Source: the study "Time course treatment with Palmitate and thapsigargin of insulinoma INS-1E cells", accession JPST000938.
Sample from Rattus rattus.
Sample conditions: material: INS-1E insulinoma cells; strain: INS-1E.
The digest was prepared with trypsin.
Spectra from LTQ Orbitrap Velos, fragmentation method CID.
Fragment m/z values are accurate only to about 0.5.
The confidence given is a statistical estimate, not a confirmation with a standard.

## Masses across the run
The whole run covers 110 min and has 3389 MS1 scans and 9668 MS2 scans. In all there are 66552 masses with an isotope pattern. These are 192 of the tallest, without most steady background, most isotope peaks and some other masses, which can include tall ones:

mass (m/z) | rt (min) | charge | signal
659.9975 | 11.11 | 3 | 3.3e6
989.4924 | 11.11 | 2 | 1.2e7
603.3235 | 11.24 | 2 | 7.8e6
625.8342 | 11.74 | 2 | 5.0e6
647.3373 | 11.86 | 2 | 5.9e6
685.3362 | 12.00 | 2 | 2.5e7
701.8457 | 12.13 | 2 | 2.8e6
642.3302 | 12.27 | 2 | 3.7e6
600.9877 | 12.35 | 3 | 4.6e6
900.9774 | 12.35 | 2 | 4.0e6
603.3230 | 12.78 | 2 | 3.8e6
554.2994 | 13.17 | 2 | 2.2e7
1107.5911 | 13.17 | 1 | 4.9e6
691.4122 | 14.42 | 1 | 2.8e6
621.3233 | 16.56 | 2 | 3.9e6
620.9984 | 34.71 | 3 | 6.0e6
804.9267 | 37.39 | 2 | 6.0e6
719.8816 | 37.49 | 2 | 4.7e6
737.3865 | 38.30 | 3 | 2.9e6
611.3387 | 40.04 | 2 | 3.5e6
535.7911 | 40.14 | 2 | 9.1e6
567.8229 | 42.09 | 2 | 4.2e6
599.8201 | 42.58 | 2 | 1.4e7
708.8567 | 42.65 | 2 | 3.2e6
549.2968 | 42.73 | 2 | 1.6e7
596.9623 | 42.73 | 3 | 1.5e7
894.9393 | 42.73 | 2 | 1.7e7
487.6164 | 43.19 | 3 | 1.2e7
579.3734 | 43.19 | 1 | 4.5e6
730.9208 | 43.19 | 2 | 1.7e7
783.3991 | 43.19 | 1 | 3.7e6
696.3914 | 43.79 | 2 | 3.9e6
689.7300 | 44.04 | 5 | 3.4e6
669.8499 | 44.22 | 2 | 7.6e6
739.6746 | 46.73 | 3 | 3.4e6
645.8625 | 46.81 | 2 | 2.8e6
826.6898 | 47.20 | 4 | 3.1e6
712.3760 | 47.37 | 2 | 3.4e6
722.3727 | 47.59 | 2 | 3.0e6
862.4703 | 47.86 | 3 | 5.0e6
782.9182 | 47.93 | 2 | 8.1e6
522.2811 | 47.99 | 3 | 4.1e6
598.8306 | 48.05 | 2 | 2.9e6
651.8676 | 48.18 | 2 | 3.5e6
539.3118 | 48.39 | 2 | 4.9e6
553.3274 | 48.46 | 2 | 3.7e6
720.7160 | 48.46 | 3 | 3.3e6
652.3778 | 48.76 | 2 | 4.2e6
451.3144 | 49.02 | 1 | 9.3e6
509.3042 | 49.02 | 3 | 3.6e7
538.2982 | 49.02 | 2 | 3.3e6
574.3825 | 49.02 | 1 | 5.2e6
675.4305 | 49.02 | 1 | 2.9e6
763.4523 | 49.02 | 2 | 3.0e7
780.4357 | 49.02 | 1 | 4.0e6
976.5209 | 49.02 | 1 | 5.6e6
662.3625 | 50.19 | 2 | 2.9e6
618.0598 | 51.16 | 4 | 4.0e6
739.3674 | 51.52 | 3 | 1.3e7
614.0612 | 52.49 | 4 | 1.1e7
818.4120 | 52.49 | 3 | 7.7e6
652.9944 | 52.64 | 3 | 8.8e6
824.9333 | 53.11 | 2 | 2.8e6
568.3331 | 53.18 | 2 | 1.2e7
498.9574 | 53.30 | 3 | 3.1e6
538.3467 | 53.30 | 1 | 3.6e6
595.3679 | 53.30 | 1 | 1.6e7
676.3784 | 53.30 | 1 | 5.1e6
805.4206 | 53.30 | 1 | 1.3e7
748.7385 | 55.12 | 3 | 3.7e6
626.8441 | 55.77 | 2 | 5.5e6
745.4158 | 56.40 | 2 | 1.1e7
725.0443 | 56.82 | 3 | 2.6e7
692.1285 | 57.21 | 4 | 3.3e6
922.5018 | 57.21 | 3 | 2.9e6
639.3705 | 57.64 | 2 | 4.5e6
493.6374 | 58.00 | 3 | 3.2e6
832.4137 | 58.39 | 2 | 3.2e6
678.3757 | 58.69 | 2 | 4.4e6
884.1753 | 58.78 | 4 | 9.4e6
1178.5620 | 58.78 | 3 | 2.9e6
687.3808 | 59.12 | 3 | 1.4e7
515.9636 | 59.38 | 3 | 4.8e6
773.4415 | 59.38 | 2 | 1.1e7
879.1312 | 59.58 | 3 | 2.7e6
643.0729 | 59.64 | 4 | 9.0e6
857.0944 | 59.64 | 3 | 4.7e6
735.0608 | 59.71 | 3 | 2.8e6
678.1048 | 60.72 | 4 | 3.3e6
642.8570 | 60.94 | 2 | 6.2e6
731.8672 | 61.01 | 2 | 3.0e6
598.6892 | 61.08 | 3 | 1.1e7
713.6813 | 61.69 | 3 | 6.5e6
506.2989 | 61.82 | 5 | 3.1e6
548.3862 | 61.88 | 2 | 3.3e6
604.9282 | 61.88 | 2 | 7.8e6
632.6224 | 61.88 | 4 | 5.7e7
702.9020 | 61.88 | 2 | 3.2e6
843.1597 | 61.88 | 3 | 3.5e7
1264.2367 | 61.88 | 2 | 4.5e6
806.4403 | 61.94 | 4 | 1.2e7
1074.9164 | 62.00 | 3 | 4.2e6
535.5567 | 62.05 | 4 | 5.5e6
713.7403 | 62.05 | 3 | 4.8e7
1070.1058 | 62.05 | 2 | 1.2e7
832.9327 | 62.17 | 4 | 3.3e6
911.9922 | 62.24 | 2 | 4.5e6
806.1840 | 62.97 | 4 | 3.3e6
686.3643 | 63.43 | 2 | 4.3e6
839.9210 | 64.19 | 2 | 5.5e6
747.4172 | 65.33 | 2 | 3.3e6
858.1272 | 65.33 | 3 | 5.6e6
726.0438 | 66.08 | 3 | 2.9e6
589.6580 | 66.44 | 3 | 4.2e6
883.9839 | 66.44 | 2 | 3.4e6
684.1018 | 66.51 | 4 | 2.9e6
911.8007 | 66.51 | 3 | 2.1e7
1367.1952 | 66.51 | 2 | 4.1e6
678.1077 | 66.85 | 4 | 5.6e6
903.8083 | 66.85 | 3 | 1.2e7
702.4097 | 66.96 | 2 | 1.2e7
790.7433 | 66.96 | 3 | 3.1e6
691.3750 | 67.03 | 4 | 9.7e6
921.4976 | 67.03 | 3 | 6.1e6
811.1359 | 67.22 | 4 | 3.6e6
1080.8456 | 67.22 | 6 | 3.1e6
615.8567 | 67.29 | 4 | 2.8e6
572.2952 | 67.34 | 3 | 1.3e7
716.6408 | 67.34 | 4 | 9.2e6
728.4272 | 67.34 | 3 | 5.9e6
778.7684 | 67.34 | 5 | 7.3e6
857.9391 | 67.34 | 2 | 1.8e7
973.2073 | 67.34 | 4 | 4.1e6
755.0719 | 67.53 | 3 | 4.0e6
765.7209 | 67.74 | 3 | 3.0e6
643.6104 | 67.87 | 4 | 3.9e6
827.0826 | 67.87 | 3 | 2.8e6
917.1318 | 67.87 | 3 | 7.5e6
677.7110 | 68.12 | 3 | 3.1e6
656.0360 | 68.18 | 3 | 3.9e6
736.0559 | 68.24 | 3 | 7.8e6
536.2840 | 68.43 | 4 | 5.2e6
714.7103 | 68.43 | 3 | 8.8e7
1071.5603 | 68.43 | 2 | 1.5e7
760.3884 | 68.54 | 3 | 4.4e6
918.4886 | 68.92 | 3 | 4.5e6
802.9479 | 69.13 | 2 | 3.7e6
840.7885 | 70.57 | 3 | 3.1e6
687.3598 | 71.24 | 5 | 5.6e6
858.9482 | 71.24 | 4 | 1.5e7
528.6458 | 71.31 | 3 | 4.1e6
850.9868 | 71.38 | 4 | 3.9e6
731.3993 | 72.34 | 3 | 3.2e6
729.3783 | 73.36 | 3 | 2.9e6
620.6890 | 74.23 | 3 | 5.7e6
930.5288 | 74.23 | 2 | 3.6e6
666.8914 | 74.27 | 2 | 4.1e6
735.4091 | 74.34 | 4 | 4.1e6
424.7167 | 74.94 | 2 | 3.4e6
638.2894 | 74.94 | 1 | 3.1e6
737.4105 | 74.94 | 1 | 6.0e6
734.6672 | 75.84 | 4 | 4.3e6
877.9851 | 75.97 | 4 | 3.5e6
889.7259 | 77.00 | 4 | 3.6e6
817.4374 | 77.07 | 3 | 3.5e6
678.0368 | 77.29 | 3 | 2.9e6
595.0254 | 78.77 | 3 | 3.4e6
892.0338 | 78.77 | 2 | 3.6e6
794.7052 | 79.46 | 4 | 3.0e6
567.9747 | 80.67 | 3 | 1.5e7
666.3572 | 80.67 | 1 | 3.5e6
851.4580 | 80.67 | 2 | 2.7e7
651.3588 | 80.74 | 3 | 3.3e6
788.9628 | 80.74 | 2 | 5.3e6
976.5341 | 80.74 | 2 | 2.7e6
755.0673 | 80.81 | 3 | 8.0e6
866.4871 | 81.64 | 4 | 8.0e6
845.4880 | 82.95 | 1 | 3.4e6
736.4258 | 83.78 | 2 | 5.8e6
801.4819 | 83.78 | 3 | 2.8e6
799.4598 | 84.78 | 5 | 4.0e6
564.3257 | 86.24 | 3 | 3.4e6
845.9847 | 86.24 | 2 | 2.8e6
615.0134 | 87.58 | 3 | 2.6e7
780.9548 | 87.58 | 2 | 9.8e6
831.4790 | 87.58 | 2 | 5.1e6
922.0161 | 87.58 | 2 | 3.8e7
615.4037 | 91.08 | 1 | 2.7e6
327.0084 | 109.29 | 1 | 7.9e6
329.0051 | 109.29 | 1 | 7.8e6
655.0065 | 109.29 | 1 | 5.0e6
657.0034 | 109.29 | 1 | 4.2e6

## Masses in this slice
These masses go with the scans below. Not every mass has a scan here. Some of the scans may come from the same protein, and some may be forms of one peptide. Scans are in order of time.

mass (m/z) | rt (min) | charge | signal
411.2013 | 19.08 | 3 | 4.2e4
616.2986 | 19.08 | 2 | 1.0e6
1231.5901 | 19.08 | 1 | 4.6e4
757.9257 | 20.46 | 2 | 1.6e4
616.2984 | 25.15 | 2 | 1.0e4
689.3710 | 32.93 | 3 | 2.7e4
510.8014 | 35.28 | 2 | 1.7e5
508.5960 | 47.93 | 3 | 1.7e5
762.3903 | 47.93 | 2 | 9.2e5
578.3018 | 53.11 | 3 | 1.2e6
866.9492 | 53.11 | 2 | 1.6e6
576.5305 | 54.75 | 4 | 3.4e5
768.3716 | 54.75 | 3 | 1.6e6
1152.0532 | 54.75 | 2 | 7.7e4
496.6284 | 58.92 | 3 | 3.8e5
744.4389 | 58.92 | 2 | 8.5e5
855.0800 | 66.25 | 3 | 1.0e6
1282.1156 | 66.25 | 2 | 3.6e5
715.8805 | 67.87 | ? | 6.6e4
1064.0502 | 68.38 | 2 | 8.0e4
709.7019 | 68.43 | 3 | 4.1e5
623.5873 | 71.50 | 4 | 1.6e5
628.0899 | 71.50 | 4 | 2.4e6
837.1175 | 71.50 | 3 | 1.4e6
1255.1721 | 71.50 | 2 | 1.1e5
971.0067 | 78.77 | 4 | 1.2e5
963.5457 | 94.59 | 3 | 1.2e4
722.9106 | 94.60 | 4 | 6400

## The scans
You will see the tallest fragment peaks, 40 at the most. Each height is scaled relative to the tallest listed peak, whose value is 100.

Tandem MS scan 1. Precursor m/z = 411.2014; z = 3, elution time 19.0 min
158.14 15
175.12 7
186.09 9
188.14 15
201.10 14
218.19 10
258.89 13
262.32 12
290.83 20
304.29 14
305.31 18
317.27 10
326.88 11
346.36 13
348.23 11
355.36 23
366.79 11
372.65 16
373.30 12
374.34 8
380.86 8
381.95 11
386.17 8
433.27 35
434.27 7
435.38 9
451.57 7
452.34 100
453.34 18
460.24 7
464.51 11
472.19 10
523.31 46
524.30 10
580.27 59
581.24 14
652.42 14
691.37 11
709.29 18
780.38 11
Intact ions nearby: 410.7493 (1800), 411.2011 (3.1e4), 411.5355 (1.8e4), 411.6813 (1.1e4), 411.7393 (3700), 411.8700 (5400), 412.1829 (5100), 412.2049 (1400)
Assignments:
ion	m/z
y1	175.12
y2	304.29
y3	433.27
y4	580.27
y4^2	290.83
y5	709.29
y5^2	355.36
y6	780.38
b1	452.34
b2	523.31
b3	652.42
y1-NH3	158.14
y5-H2O	691.37
y5-H2O^2	346.36
y3 iso1	434.27
b1 iso1	453.34
b2 iso1	524.30
y4 iso1	581.24
Suggested sequence: (itraq8)-FAEM(ox)EER 0.99

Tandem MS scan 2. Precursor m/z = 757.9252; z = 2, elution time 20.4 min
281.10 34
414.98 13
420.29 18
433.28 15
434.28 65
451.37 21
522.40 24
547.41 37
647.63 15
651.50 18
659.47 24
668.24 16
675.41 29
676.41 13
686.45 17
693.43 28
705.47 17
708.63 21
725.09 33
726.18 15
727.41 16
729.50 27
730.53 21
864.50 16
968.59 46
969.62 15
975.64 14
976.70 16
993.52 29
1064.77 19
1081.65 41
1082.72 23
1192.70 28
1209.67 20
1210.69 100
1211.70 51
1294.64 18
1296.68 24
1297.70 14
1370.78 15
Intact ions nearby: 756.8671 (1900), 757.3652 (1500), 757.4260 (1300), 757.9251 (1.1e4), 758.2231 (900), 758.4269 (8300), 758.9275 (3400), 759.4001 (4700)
Assignments:
ion	m/z
y1	451.37
y2	522.40
y3	651.50
y6	968.59
y7	1081.65
b1	434.28
b2	547.41
b5	864.50
b6	993.52
y1-H2O	433.28
b6-H2O	975.64
y6 iso1	969.62
y7 iso1	1082.72
Suggested sequence: (itraq8)-EISETEAK(itraq8) 0.95

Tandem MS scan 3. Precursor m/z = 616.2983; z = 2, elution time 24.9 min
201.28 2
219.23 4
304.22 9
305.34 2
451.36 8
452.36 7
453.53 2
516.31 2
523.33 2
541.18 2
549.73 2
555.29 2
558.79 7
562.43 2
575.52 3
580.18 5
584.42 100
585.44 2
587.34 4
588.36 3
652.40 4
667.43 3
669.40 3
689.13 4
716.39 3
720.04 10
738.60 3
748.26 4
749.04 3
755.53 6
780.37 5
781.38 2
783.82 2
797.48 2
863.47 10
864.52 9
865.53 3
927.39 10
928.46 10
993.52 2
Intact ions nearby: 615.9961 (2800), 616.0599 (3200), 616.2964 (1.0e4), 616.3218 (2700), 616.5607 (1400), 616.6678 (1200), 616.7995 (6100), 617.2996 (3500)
The same neutral mass as scan 1, in a different charge state, but 6 min later. Shared peaks include scan 1's b1, b2, b3, y2, y4 and y6.
Assignments:
ion	m/z
y2	304.22
y4	580.18
y6	780.37
b1	452.36
b2	523.33
b3	652.40
b5	928.46
b1 iso1	453.53
Suggested sequence: (itraq8)-FAEM(ox)EER 0.90

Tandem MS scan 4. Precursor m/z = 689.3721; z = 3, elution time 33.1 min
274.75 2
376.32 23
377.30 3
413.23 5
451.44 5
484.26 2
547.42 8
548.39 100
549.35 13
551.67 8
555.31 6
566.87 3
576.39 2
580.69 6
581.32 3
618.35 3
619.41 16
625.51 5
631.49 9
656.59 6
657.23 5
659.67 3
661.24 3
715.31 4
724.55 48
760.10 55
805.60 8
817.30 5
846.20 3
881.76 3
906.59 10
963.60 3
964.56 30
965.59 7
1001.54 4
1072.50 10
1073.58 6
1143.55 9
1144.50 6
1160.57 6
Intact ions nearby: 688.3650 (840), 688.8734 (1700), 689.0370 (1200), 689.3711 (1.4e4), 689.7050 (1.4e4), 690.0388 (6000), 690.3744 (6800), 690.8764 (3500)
Assignments:
ion	m/z
y1	451.44
y2	548.39
y2^2	274.75
y3	619.41
y5	805.60
y6	906.59
y9^2	625.51
y10^2	661.24
y14^2	846.20
b1	376.32
b6	817.30
b7	964.56
b9	1160.57
b12^2	724.55
b13^2	760.10
b10^2 or a4	631.49
b1 iso1	377.30
y2 iso1	549.35
b7 iso1	965.59
Suggested sequence: (itraq8)-APEGSAM(ox)PVTDAAPK(itraq8) 0.99

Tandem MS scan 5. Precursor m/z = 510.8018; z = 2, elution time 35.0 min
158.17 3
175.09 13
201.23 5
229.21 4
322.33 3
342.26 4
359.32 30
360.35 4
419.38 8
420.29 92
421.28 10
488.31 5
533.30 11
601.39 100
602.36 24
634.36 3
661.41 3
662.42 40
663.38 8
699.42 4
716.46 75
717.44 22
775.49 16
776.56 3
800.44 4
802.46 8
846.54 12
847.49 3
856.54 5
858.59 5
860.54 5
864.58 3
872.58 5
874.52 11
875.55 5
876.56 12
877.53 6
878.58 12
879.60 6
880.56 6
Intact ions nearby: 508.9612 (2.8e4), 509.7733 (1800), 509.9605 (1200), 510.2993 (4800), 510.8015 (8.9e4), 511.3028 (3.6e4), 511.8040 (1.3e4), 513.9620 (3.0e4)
Assignments: -
Suggested sequence: no confident match

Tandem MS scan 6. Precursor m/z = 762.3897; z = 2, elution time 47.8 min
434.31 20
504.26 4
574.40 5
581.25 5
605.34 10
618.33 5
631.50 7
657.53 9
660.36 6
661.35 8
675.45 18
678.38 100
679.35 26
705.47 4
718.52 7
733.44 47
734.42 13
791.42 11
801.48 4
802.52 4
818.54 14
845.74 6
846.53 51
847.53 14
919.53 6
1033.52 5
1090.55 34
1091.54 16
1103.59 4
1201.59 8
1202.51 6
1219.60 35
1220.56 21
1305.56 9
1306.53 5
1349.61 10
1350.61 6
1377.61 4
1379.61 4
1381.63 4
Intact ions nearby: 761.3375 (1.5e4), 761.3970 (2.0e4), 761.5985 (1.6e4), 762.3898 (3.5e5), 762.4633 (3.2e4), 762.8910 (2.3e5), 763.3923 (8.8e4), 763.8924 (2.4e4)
Assignments:
ion	m/z
y5	581.25
y6	678.38
y7	791.42
y8	919.53
y9	1033.52
y10	1090.55
b1	434.31
b3	605.34
b4	733.44
b5	846.53
b10	1349.61
y6-H2O	660.36
y6-NH3	661.35
a4	705.47
a5	818.54
y6 iso1	679.35
b4 iso1	734.42
b5 iso1	847.53
y10 iso1	1091.54
b10 iso1	1350.61
Suggested sequence: (itraq8)-EGNQIPGFSDR 0.99

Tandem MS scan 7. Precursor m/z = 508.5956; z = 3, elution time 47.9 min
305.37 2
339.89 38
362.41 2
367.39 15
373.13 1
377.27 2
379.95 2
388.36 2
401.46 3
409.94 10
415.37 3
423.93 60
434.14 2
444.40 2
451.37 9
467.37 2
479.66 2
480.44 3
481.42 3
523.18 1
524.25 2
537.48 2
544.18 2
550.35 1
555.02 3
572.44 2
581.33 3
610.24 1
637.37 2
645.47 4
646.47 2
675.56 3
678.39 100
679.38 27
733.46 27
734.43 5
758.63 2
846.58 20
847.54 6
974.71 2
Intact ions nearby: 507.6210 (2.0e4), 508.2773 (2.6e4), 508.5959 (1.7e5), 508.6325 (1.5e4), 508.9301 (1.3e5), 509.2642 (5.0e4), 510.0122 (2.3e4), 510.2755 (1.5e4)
Same neutral mass as scan 6, in a different charge state and at about the same time. Shared peaks include that scan's b4, b5, y5 and y6.
Assignments:
ion	m/z
y5	581.33
y6	678.39
y6^2	339.89
b4	733.46
b4^2	367.39
b5	846.58
b5^2	423.93
b10^2	675.56
y8-H2O^2	451.37
y6 iso1	679.38
b4 iso1	734.43
b5 iso1	847.54
Suggested sequence: (itraq8)-EGNQIPGFSDR 0.99

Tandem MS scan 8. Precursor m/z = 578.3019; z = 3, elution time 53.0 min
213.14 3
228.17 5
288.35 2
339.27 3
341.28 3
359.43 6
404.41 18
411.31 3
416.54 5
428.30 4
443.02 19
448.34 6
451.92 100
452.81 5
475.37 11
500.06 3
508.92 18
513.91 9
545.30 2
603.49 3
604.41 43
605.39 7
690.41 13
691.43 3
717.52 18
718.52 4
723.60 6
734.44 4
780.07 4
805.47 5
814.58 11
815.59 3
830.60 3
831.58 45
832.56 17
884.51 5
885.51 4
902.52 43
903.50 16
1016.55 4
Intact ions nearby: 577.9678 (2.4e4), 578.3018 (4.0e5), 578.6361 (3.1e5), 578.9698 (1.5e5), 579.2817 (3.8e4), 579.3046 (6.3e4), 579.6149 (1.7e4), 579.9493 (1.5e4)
Assignments:
ion	m/z
y2	288.35
y3	448.34
y5	690.41
y6	805.47
y7	902.52
y7^2	451.92
y8	1016.55
y8^2	508.92
b1	404.41
b2	475.37
b3	604.41
b4	717.52
b5	831.58
b10^2	723.60
b11^2	780.07
y4-NH3	545.30
y7-H2O	884.51
y7-H2O^2	443.02
b5-NH3	814.58
b3 iso1	605.39
y5 iso1	691.43
b4 iso1	718.52
b5-NH3 iso1	815.59
b5 iso1	832.56
y7 iso1	903.50
Suggested sequence: (itraq8)-VAELNPDQNC(cam)IR 0.99

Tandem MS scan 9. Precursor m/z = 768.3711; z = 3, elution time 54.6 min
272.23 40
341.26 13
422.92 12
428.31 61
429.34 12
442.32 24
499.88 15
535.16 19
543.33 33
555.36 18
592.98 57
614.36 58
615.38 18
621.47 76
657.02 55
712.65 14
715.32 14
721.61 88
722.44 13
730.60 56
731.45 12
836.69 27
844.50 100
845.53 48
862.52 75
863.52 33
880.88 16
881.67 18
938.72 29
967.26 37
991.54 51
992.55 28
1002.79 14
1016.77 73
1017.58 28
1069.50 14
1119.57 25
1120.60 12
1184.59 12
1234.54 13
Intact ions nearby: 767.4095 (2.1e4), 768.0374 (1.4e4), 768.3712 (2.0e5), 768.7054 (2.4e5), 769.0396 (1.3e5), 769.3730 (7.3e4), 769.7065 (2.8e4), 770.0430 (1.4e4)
Assignments:
ion	m/z
y2	272.23
y4	428.31
y5	543.33
y6	614.36
y8	862.52
y9	991.54
y11	1119.57
y12	1234.54
y15^2	730.60
b1	442.32
b2	555.36
b3	715.32
b4	844.50
b4^2	422.92
b6^2	499.88
b7	1069.50
b8	1184.59
b8^2	592.98
b9^2	621.47
b10^2	657.02
b11^2	721.61
b14^2	880.88
b15^2	938.72
b16^2	967.26
b17^2	1016.77
b11-H2O^2	712.65
b13-H2O^2	836.69
y4 iso1	429.34
y6 iso1	615.38
y8 iso1	863.52
y9 iso1	992.55
y11 iso1	1120.60
Suggested sequence: (itraq8)-HLC(cam)EPGADGAETFADGVPR 0.99

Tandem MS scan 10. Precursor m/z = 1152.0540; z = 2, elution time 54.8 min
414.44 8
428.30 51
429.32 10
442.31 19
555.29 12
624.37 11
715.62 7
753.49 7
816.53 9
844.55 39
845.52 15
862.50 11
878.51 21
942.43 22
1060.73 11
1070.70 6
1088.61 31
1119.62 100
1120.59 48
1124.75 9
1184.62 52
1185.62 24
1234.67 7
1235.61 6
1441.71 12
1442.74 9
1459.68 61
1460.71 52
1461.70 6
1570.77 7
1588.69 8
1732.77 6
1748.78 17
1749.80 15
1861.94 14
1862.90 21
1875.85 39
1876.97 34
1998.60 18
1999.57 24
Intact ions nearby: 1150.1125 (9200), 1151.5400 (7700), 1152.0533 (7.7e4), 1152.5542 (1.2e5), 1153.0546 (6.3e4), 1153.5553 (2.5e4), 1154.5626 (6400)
Same neutral mass as scan 9, at another charge and at about the same time. Recurring here: that scan's b2, b3, b4, b8, y4, y8, y11 and y12.
Assignments:
ion	m/z
y4	428.30
y8	862.50
y11	1119.62
y12	1234.67
y15	1459.68
y16	1588.69
y17	1748.78
y18	1861.94
b1	442.31
b2	555.29
b3	715.62
b4	844.55
b8	1184.62
b11	1441.71
b15	1875.85
y16-H2O	1570.77
a1	414.44
a4	816.53
a14	1732.77
y4 iso1	429.32
b4 iso1	845.52
y11 iso1	1120.59
b8 iso1	1185.62
y12 iso1	1235.61
y15 iso1	1460.71
y17 iso1	1749.80
b15 iso1	1876.97
Suggested sequence: (itraq8)-HLC(cam)EPGADGAETFADGVPR 0.99

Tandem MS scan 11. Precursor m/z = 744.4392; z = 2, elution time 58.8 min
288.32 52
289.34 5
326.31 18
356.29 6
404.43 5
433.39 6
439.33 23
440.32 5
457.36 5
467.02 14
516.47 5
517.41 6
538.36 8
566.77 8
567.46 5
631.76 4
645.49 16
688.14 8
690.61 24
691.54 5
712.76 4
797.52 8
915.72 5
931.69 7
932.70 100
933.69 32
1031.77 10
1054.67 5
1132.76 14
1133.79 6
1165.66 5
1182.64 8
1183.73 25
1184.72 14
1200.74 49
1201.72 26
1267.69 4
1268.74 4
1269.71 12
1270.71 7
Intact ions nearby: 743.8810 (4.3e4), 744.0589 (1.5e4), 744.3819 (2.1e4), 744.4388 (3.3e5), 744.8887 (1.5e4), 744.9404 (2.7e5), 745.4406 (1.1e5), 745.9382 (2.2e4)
Assignments:
ion	m/z
y2	288.32
y5	932.70
y5^2	467.02
y6	1031.77
y6^2	516.47
y7	1132.76
y7^2	566.77
y8^2	631.76
y9^2	688.14
b3	356.29
b4	457.36
b8	1200.74
y5-NH3	915.72
b4-H2O	439.33
b5-H2O	538.36
b8-H2O	1182.64
b8-NH3	1183.73
y5 iso1	933.69
y7 iso1	1133.79
b8-NH3 iso1	1184.72
b8 iso1	1201.72
Suggested sequence: (ac)-ALETVPK(itraq8)DLR 0.99

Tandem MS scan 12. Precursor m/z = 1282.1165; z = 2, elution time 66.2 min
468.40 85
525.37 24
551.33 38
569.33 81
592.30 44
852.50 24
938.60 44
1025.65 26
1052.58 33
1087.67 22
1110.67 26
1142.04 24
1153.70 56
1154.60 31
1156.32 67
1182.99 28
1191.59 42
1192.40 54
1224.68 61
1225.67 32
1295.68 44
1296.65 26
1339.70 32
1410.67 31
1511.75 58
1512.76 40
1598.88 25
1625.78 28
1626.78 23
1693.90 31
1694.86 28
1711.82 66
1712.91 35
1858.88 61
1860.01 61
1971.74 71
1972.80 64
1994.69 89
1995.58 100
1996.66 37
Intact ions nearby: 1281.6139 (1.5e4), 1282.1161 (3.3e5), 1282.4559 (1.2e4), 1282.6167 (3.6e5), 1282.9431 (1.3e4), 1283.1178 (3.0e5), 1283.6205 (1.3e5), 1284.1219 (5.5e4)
Assignments:
ion	m/z
y5	592.30
y7	852.50
y9	1052.58
y12	1339.70
y13	1410.67
y16	1625.78
y20	1994.69
b1	468.40
b2	569.33
b6	938.60
b7	1025.65
b9	1153.70
b10	1224.68
b11	1295.68
b13	1511.75
b14	1598.88
b15	1711.82
b16	1858.88
b20^2	1156.32
b21^2	1191.59
b2-H2O	551.33
b15-H2O	1693.90
b9 iso1	1154.60
b10 iso1	1225.67
b11 iso1	1296.65
b13 iso1	1512.76
y16 iso1	1626.78
b15 iso1	1712.91
b16 iso1	1860.01
y20 iso1	1995.58
Suggested sequence: (itraq8)-YTPSGQSGAAASESLFISN(deam)HAY 0.85; or another sequence or form 0.15

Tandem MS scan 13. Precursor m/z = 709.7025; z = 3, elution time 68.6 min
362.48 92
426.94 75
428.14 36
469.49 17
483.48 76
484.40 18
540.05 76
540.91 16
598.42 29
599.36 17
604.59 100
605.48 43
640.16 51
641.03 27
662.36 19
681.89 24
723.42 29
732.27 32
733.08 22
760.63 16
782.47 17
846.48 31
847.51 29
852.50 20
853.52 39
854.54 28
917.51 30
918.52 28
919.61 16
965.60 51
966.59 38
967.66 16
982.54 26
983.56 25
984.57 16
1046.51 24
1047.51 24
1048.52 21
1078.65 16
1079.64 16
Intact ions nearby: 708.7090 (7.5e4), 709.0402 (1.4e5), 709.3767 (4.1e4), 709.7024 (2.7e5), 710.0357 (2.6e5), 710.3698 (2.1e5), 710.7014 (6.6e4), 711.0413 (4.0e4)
Assignments:
ion	m/z
y5	917.51
y10^2	760.63
b4	723.42
b5	852.50
b11^2	782.47
Suggested sequence: (itraq8)-ESSDENLMEHSLK(itraq8) 0.90

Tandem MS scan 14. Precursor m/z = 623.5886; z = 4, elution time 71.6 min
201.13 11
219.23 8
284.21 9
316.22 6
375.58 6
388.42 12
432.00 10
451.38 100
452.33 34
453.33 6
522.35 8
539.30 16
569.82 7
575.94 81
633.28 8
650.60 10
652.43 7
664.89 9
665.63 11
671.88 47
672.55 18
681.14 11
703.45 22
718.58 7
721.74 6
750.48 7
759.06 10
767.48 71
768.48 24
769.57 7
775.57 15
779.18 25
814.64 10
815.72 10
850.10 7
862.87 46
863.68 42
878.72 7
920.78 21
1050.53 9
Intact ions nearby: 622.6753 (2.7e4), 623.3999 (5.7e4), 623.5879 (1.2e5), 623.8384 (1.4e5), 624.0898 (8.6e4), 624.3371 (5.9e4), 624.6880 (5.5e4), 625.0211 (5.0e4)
Assignments:
ion	m/z
y1	451.38
y2	522.35
y4	718.58
y5	775.57
y5^2	388.42
y6^2	432.00
y10^2	664.89
y11^2	721.74
y12^2	779.18
y13^2	814.64
y14^2	862.87
y14^3	575.94
y15^2	920.78
y17^3	681.14
b2	539.30
b3	652.43
b4	767.48
b7	1050.53
b9^2	633.28
b11^2	759.06
b12^2	815.72
b13-H2O^2	850.10
b14-H2O^2	878.72
b4 iso1	768.48
Suggested sequence: (itraq8)-M(ox)SLDPADLTHDISGLT(-h2o)AK(itraq8) 0.70; or (itraq8)-M(ox)SLDPADLTHDIS(-h2o)GLTAK(itraq8) 0.10; or another sequence or form 0.20
The site of the modification is ambiguous.

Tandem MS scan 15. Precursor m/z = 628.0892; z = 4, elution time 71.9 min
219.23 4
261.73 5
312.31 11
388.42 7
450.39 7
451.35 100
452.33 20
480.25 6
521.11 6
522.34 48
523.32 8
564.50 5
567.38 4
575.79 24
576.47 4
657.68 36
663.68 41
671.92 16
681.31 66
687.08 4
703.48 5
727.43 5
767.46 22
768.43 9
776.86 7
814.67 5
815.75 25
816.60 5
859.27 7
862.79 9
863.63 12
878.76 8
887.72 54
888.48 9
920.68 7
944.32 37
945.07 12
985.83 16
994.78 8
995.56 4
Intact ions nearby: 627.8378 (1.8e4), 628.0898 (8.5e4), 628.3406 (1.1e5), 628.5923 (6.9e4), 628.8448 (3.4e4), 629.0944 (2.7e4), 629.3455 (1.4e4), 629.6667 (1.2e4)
Assignments:
ion	m/z
y1	451.35
y2	522.34
y2^2	261.73
y3^2	312.31
y16^3	657.68
b4	767.46
b12^2	815.75
b13^2	859.27
b14^2	887.72
b15^2	944.32
b16^2	994.78
y13-H2O^2	814.67
y15-H2O^2	920.68
b14-H2O^2	878.76
b16-H2O^2 or y16^2	985.83
y2 iso1	523.32
b4 iso1	768.43
Suggested sequence: (itraq8)-M(ox)SLDPADLTHDISGLTAK(itraq8) 0.99

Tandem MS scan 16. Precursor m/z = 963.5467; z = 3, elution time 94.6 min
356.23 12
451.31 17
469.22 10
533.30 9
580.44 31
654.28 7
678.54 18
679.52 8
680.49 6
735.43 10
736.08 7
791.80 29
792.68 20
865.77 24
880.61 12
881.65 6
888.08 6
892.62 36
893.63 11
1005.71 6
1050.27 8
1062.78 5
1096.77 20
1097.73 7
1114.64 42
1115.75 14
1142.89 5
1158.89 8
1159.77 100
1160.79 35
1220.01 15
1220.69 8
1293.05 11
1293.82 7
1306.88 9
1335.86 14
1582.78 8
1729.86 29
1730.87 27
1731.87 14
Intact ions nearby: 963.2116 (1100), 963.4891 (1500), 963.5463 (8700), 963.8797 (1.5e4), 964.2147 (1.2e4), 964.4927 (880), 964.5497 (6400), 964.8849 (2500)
Assignments:
ion	m/z
y1	451.31
y3	678.54
y5	892.62
y6	1005.71
y7	1062.78
y8	1159.77
y8^2	580.44
y9	1306.88
y9^2	654.28
y13^2	888.08
b2	533.30
b5	880.61
b7	1114.64
b10^2	735.43
b11	1582.78
b12	1729.86
b12^2	865.77
y8-NH3	1142.89
y4 or b11^2	791.80
b19^2 or y19-NH3^2	1220.01
y3 iso1	679.52
b5 iso1	881.65
y5 iso1	893.63
b7 iso1	1115.75
y8 iso1	1160.79
b12 iso1	1730.87
Suggested sequence: (itraq8)-EVFSLSFPEELFPGITLNIK(itraq8) 0.99

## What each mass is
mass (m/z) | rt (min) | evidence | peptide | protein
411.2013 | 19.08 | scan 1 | (itraq8)-FAEM(ox)EER | Chd4
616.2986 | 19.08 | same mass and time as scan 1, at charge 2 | (itraq8)-FAEM(ox)EER | Chd4
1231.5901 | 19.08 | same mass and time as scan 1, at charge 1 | (itraq8)-FAEM(ox)EER | Chd4
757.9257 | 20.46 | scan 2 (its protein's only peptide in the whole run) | (itraq8)-EISETEAK(itraq8) | Tfe3 (rests on one peptide)
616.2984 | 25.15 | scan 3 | (itraq8)-FAEM(ox)EER | Chd4
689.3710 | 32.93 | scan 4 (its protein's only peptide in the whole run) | (itraq8)-APEGSAM(ox)PVTDAAPK(itraq8) | Septin9 (rests on one peptide)
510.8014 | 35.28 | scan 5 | unknown | -
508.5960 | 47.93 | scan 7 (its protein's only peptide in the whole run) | (itraq8)-EGNQIPGFSDR | Rabl3 (rests on one peptide)
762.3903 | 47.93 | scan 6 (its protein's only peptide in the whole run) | (itraq8)-EGNQIPGFSDR | Rabl3 (rests on one peptide)
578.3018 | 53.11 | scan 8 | (itraq8)-VAELNPDQNC(cam)IR | Sqor
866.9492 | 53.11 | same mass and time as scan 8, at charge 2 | (itraq8)-VAELNPDQNC(cam)IR | Sqor
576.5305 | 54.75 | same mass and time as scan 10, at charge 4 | (itraq8)-HLC(cam)EPGADGAETFADGVPR | Chd4
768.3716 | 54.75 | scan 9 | (itraq8)-HLC(cam)EPGADGAETFADGVPR | Chd4
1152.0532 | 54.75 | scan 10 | (itraq8)-HLC(cam)EPGADGAETFADGVPR | Chd4
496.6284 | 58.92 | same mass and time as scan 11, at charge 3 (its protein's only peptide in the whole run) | (ac)-ALETVPK(itraq8)DLR | Supt4h1 (rests on one peptide)
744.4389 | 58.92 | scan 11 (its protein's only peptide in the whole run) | (ac)-ALETVPK(itraq8)DLR | Supt4h1 (rests on one peptide)
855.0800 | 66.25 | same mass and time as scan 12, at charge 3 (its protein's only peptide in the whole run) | (itraq8)-YTPSGQSGAAASESLFISN(deam)HAY | Aldoa (rests on one peptide)
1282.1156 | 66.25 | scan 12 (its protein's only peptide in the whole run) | (itraq8)-YTPSGQSGAAASESLFISN(deam)HAY | Aldoa (rests on one peptide)
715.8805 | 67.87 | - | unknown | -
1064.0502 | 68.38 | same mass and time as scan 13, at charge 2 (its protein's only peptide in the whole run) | (itraq8)-ESSDENLMEHSLK(itraq8) | Bmpr2 (rests on one peptide)
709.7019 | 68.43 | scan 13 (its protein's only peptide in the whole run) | (itraq8)-ESSDENLMEHSLK(itraq8) | Bmpr2 (rests on one peptide)
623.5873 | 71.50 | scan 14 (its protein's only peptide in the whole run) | (itraq8)-M(ox)SLDPADLTHDISGLT(-h2o)AK(itraq8) (uncertain) | Nenf, if the peptide is right (rests on one peptide)
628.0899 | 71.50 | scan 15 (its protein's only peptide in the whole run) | (itraq8)-M(ox)SLDPADLTHDISGLTAK(itraq8) | Nenf (rests on one peptide)
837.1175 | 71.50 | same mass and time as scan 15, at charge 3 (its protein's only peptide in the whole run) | (itraq8)-M(ox)SLDPADLTHDISGLTAK(itraq8) | Nenf (rests on one peptide)
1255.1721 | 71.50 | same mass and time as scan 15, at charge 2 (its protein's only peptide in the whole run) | (itraq8)-M(ox)SLDPADLTHDISGLTAK(itraq8) | Nenf (rests on one peptide)
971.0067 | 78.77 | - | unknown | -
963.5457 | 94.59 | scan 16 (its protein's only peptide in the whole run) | (itraq8)-EVFSLSFPEELFPGITLNIK(itraq8) | Ireb2 (rests on one peptide)
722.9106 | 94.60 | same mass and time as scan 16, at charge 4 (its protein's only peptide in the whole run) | (itraq8)-EVFSLSFPEELFPGITLNIK(itraq8) | Ireb2 (rests on one peptide)

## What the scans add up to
- Scans 1, 3, 9 and 10: 2 peptides of Chromodomain-helicase-DNA-binding protein 4 (Chd4, E9PU01, Rattus norvegicus). These scans cover residues 605-611 and 1466-1484 of its 1928 residues.